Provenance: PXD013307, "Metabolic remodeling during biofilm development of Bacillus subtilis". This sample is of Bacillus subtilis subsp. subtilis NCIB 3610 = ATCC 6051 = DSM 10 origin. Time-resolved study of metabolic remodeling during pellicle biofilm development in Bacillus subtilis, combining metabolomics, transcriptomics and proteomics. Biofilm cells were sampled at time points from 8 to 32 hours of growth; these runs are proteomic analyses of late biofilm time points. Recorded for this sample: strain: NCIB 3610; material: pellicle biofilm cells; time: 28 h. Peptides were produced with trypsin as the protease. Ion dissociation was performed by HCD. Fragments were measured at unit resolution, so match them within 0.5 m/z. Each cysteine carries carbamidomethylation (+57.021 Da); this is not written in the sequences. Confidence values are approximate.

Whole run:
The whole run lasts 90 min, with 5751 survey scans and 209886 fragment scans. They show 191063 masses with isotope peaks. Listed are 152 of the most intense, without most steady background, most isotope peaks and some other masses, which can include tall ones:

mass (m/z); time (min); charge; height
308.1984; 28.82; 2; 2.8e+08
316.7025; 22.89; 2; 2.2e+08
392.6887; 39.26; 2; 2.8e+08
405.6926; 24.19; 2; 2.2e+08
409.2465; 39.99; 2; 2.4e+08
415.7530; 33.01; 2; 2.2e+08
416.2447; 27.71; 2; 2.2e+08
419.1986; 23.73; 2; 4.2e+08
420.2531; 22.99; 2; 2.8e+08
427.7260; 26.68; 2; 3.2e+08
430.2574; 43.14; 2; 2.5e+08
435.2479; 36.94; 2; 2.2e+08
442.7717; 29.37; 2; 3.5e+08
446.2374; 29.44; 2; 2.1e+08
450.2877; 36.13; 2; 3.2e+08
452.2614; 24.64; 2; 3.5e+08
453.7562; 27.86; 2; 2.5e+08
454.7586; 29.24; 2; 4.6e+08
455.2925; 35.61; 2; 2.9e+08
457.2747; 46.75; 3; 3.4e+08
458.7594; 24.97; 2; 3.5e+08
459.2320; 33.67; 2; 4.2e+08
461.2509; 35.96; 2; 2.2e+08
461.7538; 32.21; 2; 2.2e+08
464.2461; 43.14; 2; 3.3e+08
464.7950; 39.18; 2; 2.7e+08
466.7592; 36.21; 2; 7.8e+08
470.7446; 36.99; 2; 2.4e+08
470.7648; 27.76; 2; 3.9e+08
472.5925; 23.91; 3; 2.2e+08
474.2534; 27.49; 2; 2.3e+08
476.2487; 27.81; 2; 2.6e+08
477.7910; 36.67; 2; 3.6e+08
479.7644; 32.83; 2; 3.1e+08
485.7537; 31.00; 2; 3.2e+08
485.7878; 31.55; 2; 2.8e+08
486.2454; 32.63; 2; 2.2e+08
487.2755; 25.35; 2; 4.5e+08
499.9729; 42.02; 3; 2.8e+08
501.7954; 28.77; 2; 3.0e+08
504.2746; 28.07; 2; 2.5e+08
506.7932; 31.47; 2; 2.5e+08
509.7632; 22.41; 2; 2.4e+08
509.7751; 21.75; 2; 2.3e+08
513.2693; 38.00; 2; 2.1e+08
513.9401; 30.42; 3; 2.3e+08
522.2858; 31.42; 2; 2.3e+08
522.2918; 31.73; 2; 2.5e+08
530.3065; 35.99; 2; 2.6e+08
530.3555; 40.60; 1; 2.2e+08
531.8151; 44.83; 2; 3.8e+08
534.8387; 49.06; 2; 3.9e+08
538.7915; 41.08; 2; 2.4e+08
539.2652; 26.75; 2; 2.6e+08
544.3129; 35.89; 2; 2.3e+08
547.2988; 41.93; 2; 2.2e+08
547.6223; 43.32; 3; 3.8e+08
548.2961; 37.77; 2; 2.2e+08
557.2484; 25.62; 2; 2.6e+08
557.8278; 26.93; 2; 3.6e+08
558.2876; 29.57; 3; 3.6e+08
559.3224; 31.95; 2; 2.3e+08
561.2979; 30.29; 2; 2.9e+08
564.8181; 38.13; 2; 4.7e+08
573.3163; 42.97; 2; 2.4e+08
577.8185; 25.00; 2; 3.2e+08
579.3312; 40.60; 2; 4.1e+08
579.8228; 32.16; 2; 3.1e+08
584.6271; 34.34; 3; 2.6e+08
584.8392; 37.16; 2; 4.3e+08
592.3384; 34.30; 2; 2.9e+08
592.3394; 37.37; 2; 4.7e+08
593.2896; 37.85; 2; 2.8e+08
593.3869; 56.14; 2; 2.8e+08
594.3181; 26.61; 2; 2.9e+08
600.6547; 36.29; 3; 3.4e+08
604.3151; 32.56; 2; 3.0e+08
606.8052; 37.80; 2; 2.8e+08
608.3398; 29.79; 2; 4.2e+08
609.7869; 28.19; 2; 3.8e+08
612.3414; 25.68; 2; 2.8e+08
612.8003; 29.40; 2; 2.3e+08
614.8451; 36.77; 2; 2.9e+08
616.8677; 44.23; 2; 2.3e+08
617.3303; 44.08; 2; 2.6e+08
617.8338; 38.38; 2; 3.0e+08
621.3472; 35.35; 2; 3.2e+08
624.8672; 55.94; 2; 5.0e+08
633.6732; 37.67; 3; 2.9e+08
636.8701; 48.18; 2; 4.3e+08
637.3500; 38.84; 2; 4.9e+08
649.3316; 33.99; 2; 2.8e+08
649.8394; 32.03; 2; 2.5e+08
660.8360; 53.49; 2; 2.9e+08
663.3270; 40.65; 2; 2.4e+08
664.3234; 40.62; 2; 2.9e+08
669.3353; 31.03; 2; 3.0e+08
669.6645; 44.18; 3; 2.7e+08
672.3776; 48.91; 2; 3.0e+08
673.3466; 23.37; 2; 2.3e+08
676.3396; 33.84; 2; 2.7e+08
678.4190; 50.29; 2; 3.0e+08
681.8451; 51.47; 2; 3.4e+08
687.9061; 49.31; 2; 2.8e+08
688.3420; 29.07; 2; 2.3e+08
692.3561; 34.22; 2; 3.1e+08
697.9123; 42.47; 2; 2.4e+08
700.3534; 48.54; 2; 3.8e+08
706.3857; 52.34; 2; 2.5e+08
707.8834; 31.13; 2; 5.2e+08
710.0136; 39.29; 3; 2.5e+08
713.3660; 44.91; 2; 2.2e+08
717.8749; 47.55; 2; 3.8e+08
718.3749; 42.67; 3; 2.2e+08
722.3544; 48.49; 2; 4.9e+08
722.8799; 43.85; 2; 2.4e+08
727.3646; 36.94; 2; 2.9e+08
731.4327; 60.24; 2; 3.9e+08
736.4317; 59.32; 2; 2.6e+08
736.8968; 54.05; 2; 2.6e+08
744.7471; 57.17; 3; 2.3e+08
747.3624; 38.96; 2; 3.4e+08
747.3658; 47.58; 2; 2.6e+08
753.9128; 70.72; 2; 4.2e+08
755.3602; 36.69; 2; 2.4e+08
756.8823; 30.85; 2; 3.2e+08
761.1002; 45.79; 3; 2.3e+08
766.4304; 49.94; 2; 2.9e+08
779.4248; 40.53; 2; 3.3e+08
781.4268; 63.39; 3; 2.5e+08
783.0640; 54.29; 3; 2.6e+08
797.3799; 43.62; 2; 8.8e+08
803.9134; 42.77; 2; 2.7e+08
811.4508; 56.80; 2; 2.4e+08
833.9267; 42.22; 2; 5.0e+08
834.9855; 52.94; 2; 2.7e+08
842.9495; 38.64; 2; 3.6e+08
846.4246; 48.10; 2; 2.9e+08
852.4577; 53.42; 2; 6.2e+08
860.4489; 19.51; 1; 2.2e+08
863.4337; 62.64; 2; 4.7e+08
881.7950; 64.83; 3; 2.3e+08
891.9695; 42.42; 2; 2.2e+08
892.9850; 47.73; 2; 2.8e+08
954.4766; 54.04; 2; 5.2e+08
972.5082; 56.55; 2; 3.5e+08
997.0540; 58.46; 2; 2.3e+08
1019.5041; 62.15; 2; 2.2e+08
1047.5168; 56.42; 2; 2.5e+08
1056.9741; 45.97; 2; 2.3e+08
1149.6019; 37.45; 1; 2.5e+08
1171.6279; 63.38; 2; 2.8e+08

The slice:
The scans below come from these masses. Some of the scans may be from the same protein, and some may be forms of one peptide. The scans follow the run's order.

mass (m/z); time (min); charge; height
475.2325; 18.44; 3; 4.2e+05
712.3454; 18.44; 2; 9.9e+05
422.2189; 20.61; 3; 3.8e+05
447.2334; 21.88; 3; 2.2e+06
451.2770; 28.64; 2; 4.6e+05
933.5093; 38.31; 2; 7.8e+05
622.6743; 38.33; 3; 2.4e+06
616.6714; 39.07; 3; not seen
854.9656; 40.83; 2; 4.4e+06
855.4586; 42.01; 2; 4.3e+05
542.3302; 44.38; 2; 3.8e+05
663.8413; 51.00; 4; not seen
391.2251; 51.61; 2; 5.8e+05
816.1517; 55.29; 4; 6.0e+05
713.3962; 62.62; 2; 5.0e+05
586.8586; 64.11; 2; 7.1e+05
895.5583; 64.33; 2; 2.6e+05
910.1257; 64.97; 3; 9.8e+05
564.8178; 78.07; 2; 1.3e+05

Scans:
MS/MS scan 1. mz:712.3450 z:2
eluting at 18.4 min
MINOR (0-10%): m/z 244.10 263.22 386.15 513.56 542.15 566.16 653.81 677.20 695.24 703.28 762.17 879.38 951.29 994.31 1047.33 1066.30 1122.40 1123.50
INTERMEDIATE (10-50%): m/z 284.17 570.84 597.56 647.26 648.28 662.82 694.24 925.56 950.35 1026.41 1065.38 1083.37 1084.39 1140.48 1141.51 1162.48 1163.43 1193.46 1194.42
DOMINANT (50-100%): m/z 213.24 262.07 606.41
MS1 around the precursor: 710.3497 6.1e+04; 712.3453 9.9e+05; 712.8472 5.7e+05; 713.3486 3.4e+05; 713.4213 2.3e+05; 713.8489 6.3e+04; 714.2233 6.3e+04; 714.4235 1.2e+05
Ions assigned: y2 +DK 262.07, y5 +RND 647.26, y6 +D 762.17, y7 +Y 925.56, y8 +T 1026.41, y8²⁺ 513.56, y9 +G 1083.37, y9²⁺ 542.15, y10 +G 1140.48, y10²⁺ 570.84, y11²⁺ +A 606.41, y12²⁺ +I 662.82, b2 +VI 213.24, b3 +A 284.17, b11 1162.48, y2-H2O 244.10, y9-H2O 1065.38, y10-H2O 1122.40, y10-NH3 1123.50, y11-H2O 1193.46, y12-H2O²⁺ 653.81, precursor-H2O²⁺ 703.28, y5+i 648.28, y9-H2O+i 1066.30, y9+i 1084.39, y10+i 1141.51, b11+i 1163.43
Proposed peptides:
* VIAGGTYDRNDDK - 99%

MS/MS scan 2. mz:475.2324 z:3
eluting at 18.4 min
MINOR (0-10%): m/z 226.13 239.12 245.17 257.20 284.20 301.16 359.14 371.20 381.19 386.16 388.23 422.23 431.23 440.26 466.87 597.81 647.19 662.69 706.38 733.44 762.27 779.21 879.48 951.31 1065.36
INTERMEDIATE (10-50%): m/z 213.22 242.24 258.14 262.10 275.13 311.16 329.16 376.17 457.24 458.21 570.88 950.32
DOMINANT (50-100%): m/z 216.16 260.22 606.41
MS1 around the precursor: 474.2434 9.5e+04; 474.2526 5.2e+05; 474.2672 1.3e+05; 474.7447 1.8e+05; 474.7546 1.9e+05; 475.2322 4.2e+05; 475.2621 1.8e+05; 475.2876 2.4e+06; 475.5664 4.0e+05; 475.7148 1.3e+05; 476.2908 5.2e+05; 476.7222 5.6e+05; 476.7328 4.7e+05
The same neutral mass as scan 1, at another charge and at about the same time. The peaks in common include that scan's b2, b3, y2, y5, y6, y10²⁺, y11²⁺ and y12²⁺.
Ions assigned: y2 +DK 262.10, y5 +RND 647.19, y6 +D 762.27, y10²⁺ 570.88, y11²⁺ +A 606.41, y12²⁺ +I 662.69, b2 +VI 213.22, b3 +A 284.20, y2-NH3 245.17, y3-H2O 359.14
Proposed peptides:
* VIAGGTYDRNDDK - 99%

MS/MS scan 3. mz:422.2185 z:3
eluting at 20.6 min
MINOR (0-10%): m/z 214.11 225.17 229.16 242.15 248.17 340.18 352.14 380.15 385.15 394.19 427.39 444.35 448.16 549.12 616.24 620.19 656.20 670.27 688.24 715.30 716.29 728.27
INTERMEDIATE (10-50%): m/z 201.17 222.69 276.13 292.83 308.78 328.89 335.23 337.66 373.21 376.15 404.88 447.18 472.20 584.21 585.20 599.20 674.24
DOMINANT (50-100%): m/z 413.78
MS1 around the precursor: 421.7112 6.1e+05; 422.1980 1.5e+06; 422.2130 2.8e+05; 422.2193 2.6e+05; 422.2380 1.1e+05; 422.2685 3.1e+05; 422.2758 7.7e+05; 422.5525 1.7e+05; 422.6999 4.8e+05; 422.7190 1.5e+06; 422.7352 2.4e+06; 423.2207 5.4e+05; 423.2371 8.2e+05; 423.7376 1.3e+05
Ions assigned: no assignments
Proposed peptides: no peptide assigned

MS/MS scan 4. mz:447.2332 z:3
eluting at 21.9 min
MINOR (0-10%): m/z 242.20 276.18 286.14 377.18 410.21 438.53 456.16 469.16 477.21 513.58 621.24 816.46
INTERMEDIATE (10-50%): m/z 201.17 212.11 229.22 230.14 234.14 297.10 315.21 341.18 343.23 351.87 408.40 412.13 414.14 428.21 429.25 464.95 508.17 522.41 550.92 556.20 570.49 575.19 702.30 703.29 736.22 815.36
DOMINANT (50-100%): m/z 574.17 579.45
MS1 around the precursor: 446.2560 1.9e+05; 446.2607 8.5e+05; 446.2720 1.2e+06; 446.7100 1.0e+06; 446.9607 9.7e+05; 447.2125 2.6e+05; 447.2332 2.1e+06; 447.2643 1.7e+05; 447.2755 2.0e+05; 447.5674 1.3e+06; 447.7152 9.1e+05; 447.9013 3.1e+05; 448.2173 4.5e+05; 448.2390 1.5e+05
Ions assigned: no assignments
Proposed peptides: no peptide assigned

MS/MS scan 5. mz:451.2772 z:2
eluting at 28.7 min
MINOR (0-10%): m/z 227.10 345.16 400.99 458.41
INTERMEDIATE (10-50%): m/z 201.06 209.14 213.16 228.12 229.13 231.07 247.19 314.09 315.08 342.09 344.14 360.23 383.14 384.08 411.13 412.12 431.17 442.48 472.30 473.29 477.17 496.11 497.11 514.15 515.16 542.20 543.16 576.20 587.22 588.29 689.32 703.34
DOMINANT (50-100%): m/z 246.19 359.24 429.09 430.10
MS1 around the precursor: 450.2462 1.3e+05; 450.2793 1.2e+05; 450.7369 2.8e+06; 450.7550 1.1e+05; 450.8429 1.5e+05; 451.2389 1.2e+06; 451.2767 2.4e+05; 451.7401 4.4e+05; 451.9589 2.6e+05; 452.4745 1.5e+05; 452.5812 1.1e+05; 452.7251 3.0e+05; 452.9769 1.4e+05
Ions assigned: y2 +VK 246.19, y3 +L 359.24, b3 +QKS 344.14, b4 +Q 472.30, b5 +A 543.16, y2-H2O 228.12, a2 or y2-NH3 229.13, precursor-H2O²⁺ 442.48
Proposed peptides:
* QKSQALVK - 35%
* VILVGGSTR - 20%

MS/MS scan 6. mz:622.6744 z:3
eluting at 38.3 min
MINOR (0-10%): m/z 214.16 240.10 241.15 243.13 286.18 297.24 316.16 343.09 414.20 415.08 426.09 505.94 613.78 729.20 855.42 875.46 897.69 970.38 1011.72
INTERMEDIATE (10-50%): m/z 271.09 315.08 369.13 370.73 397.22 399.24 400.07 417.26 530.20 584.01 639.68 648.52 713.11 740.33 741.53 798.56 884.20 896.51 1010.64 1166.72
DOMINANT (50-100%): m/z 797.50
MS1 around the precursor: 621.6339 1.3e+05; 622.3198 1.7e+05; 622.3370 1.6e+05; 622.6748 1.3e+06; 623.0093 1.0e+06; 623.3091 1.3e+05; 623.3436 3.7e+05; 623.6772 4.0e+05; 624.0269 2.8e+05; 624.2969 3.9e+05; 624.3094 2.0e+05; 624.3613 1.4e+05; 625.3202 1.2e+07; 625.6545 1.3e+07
Ions assigned: y3 +NKR 417.26, y4 +I 530.20, y7 +GPI 797.50, y8 +V 896.51, y9 +N 1010.64, y9²⁺ 505.94, y11 +GV 1166.72, y11²⁺ 584.01, y12²⁺ +E 648.52, y13²⁺ +E 713.11, y16²⁺ +N[+0.9840]GL 855.42, y17²⁺ +G 884.20, b10 970.38, a5 414.20, y6²⁺ or y10³⁺ 370.73, y3-H2O or y7²⁺ 399.24, y6 or b8-NH3 740.33, y7+i 798.56, y8+i 897.69, y9+i 1011.72
Proposed peptides:
* VGN[+0.9840]GLEEGVNVGPIINKR - 40%

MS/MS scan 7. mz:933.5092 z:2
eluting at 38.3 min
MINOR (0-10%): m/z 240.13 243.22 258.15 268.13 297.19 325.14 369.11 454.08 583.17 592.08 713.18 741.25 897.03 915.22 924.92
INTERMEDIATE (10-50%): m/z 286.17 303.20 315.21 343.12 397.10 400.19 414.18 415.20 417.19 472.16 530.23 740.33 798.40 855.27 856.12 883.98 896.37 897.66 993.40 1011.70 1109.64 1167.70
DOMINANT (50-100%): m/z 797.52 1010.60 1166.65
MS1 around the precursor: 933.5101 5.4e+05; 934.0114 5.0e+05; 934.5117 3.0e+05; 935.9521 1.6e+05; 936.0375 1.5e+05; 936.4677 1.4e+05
Ions assigned: y2 +KR 303.20, y3 +N 417.19, y4 +I 530.23, y6 +PI 740.33, y7 +G 797.52, y8 +V 896.37, y9 +N 1010.60, y10 +V 1109.64, y11 +G 1166.65, y17²⁺ 883.98, y2-NH3 286.17, y3-NH3 400.19, a5 414.18, y6+i 741.25, y7+i 798.40, y9+i 1011.70, y11+i 1167.70
Proposed peptides:
* VGN[+0.9840]GLEEGVNVGPIINKR - 55%

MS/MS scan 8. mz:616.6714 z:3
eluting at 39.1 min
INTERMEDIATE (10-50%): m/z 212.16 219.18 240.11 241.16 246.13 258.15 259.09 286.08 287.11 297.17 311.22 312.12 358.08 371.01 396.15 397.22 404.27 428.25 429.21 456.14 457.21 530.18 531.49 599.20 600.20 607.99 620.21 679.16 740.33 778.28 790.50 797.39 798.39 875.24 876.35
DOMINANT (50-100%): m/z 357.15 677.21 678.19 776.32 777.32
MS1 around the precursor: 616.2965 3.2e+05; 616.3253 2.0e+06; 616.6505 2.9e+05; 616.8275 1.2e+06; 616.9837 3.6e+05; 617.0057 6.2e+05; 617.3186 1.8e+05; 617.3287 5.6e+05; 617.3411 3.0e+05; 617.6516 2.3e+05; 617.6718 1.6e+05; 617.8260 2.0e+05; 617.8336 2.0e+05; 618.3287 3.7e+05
Ions assigned: y4 530.18, y6 +PI 740.33, y7 +G 797.39, y17²⁺ 875.24, b4 311.22, y2-NH3 286.08, a5 396.15, y7+i 798.39
Proposed peptides:
* VGN[-17.0265]GLEEGVNVGPIINKR - 20%
* VGNGLEEGVN[-17.0265]VGPIINKR - 15%

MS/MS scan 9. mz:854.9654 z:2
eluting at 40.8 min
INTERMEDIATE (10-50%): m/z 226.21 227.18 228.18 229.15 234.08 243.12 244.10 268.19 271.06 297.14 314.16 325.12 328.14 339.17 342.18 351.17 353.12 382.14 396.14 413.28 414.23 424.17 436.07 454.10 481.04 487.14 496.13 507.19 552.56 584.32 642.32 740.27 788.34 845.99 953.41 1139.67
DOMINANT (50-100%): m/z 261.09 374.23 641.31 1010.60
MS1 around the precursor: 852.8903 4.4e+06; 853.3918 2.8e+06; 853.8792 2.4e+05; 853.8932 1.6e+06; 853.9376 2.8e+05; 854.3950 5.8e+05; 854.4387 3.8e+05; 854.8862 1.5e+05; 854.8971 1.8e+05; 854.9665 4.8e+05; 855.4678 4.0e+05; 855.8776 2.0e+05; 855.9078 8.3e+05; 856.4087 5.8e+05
Ions assigned: y2 +NK 261.09, y3 +I 374.23, y4 +I 487.14, y5 +P 584.32, y6 +G 641.31, y7 +V 740.27, y9 +VN 953.41, y10 +G 1010.60, y11 +E 1139.67, b3 +VGN 271.06, b4 +G 328.14, y2-NH3 244.10, b5-NH3 424.17, a5 413.28, a3 or y2-H2O 243.12, precursor-H2O²⁺ 845.99, y6+i 642.32
Proposed peptides:
* VGNGLEEGVNVGPIINK - 99%

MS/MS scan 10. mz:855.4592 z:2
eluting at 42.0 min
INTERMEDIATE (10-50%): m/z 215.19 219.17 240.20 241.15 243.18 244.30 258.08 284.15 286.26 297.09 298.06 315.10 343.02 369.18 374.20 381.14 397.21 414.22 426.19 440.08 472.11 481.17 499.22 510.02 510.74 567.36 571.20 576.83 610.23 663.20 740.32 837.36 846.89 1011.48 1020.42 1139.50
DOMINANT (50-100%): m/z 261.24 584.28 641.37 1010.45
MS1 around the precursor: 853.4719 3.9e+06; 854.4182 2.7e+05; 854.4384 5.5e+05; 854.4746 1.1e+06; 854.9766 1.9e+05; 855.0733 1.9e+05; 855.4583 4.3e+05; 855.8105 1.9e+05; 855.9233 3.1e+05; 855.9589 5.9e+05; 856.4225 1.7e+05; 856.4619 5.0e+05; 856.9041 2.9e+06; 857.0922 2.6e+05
Relative to scan 9, the neutral mass is about 0.99 Da heavier. Recurring here: that scan's y2, y3, y5, y6, y7, y10 and y11.
Ions assigned: y2 +NK 261.24, y3 +I 374.20, y5 +PI 584.28, y6 +G 641.37, y7 +V 740.32, y10 +GVN 1010.45, y11 +E 1139.50, b6 571.20, y2-H2O 243.18, y5-NH3 567.36, y8-NH3 837.36, a5 414.22, y10+i 1011.48
Proposed peptides:
* VGN[+0.9840]GLEEGVNVGPIINK - 85%

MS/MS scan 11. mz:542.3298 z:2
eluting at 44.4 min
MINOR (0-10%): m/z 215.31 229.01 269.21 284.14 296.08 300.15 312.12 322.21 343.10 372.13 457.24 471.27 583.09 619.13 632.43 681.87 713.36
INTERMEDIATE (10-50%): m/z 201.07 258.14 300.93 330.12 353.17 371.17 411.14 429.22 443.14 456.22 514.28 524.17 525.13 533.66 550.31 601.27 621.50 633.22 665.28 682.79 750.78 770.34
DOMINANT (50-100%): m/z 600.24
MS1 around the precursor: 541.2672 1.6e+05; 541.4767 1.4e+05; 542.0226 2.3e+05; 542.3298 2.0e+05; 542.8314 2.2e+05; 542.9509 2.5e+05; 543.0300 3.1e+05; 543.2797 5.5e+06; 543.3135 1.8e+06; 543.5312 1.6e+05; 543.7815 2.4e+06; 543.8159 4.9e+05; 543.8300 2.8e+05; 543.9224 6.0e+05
Ions assigned: y6 600.24, y6²⁺ 300.93, y7 +I 713.36, y8 +G 770.34, b2 +LS 201.07, b4 +IG 371.17, b3-H2O 296.08, b4-H2O 353.17, a4 343.10, y6+i 601.27
Proposed peptides:
* LSIGIPAVTGR - 75%

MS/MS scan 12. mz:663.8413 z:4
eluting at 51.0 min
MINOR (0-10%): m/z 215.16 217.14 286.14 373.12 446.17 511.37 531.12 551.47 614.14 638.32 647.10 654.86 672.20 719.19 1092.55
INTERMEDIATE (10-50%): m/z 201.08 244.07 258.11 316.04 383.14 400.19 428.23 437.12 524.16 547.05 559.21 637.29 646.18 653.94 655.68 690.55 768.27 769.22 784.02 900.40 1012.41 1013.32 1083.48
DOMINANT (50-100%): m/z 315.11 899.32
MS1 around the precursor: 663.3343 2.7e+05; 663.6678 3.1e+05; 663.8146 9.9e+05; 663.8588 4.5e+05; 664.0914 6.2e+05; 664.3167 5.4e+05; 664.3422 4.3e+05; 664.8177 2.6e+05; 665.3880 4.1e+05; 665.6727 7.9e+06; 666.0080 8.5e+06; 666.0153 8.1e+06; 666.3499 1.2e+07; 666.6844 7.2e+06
Ions assigned: no assignments
Proposed peptides: none found

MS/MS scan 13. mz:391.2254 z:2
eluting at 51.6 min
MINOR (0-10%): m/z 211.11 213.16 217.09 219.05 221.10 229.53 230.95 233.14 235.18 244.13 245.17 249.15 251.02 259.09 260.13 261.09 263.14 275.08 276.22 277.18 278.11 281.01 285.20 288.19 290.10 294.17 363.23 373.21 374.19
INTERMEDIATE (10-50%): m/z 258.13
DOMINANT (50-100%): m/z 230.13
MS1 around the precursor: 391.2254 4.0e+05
Ions assigned: no assignments
Proposed peptides: not identified

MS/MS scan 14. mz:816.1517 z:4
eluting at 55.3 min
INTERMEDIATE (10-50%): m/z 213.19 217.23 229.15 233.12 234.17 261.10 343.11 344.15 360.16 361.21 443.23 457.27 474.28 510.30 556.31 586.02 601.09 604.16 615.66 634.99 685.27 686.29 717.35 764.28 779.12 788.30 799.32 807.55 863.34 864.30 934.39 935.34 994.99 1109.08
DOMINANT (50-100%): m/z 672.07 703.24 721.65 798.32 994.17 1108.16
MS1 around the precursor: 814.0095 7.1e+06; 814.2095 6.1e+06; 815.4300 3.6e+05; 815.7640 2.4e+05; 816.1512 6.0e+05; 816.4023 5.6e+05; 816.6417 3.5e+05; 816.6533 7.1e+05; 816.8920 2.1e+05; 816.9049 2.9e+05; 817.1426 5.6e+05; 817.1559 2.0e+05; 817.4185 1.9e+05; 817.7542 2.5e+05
Ions assigned: y2 +SK 234.17, y7 764.28, y8 +V 863.34, y9 +A 934.39, b10²⁺ 510.30, b12²⁺ +PL 615.66, b13²⁺ +I 672.07, b14²⁺ +V 721.65, b15²⁺ +D 779.12, b17³⁺ +ED 601.09, b19²⁺ +AD 994.17, b21²⁺ +ID 1108.16, y9+i 935.34
Proposed peptides:
* HVSMELGGHAPLIVDEDADIDLAVEQAMASK - 90%

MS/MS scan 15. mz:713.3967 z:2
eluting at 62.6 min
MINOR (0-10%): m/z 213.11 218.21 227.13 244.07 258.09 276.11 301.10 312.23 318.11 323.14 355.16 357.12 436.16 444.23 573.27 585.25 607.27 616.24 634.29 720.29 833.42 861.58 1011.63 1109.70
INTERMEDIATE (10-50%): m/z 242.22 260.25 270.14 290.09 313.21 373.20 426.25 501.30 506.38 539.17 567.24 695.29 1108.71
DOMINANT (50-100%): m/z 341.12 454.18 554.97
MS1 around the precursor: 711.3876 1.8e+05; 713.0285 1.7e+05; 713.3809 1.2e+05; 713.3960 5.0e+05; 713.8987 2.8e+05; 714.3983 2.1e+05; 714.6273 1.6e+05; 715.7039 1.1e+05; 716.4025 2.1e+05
Ions assigned: y2 +EK 276.11, y5 +ALI 573.27, y9 1011.63, y9²⁺ 506.38, y10 +P 1108.71, y10²⁺ 554.97, b2 +WM 318.11, y2-H2O 258.09, b2-NH3 301.10, a2 290.09, y10+i 1109.70
Proposed peptides:
* WMPPELVALIEK - 40%

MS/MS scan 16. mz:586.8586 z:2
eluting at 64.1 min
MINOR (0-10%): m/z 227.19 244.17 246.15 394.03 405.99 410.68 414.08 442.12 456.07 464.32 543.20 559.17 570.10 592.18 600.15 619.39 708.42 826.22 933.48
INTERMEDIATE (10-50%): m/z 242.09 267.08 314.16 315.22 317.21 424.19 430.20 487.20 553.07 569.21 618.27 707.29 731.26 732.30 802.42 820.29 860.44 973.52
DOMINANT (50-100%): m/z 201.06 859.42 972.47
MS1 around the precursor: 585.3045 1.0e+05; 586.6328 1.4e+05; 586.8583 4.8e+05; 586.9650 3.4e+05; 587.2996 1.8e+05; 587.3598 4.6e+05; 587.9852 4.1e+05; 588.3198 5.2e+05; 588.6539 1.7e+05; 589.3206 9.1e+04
Ions assigned: y3 +GLK 317.21, y4 +I 430.20, y5 +G 487.20, y6 +M 618.27, y7 +L 731.26, y8 +A 802.42, y9 +G 859.42, y10 +L 972.47, y11²⁺ +L 543.20, b2 +SL 201.06, b3 +L 314.16, b5 +GA 442.12, y2-H2O 242.09, b5-H2O 424.19, a5 414.08, y6+i 619.39, y7+i 732.30, y9+i 860.44, y10+i 973.52
Proposed peptides:
* SLLGALMGIGLK - 99%

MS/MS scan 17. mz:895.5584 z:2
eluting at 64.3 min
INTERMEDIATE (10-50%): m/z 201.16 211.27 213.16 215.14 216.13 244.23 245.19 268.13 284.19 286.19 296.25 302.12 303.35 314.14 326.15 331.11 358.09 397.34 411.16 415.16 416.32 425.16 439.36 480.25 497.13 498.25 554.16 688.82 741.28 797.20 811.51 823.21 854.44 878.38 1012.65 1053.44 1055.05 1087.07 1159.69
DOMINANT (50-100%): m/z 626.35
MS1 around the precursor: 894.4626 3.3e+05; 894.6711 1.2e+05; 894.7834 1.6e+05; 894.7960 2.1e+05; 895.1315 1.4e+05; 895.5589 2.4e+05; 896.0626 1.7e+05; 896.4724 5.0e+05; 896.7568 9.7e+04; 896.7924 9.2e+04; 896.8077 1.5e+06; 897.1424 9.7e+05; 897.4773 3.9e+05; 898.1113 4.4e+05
Ions assigned: y2 +PK 244.23, y6 626.35, b2 +LS 201.16, b3 +I 314.14, b4 +T 415.16, y3-NH3 326.15, a3 286.19, a8 811.51
Proposed peptides:
* LSITPLLTEPVVLAVPK - 90%

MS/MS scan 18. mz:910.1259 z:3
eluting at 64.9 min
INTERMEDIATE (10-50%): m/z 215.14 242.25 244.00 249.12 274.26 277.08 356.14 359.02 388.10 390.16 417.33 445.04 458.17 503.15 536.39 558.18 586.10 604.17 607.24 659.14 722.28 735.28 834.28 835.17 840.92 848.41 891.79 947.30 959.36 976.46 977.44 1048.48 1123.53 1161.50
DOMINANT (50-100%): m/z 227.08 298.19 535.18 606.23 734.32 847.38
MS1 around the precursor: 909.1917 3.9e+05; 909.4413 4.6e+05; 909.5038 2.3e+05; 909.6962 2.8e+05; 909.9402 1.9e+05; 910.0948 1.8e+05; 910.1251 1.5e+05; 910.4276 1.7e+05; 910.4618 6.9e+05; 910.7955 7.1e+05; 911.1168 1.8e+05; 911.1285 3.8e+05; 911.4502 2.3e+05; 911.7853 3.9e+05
Ions assigned: y2 +VR 274.26, y3 +N 388.10, y4 +F 535.18, y5 +A 606.23, y6 +Q 734.32, y7 +L 847.38, y8 +E 976.46, y9 +F 1123.53, y14²⁺ 840.92, y15²⁺ +T 891.79, b3 +AIL 298.19, b7 834.28, b9 +IT 1048.48, y8-NH3 959.36, y5+i 607.24, y6+i 735.28, y7+i 848.41, y8+i 977.44
Proposed peptides:
* AILFPEYITPEESDFELQAFNVR - 99%

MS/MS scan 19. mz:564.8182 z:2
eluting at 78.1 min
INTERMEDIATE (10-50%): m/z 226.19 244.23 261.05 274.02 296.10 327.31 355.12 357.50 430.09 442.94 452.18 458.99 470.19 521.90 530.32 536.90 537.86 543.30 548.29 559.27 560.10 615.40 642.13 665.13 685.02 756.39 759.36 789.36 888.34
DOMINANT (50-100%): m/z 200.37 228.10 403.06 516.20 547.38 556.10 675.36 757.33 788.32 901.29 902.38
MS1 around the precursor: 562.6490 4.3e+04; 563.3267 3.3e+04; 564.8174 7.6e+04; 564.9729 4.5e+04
Ions assigned: y6 675.36, y7 +L 788.32, y8 +I 901.29, b2 +NI 228.10, precursor-H2O²⁺ 556.10, y7+i 789.36
Proposed peptides:
* NIILDDANLK - 35%
* ENGLEVNLLK - 30%

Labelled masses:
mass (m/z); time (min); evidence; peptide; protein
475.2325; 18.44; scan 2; VIAGGTYDRNDDK; gabD
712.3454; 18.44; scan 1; VIAGGTYDRNDDK; gabD
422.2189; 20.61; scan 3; unknown; -
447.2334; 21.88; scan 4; unknown; -
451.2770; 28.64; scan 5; QKSQALVK (only a guess); a variant or close relative of rqcP2, if the peptide is right
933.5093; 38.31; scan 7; VGN[+0.9840]GLEEGVNVGPIINKR (uncertain); gabD, if the peptide is right
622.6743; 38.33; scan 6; VGN[+0.9840]GLEEGVNVGPIINKR (only a guess); gabD, if the peptide is right
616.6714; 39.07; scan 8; VGN[-17.0265]GLEEGVNVGPIINKR (only a guess); gabD, if the peptide is right
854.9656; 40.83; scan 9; VGNGLEEGVNVGPIINK; gabD
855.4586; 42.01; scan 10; VGN[+0.9840]GLEEGVNVGPIINK; gabD
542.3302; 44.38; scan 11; LSIGIPAVTGR (uncertain); ycgK, if the peptide is right
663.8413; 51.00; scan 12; unknown; -
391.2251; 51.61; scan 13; unknown; -
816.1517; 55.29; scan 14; HVSMELGGHAPLIVDEDADIDLAVEQAMASK; gabD
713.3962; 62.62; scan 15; WMPPELVALIEK (only a guess); ycgK, if the peptide is right
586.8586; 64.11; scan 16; SLLGALMGIGLK; rqcP2
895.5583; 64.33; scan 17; LSITPLLTEPVVLAVPK; ycgK
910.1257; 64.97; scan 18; AILFPEYITPEESDFELQAFNVR; rqcP2
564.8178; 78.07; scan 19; NIILDDANLK (only a guess); tasA, if the peptide is right

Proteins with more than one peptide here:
- Scans 1, 2, 9, 10 and 14: 3 peptides of Succinate-semialdehyde dehydrogenase [NADP(+)] (gabD, P94428). These scans cover residues 228-258, 295-311 and 331-343 of its 462 residues. Scans 6, 7 and 8 may belong here too.
- Scans 16 and 18: 2 peptides of Ribosome-associated protein quality control protein P2 (rqcP2, P71020). These scans cover residues 71-93 and 105-116 of its 257 residues. Scan 5 may belong here too.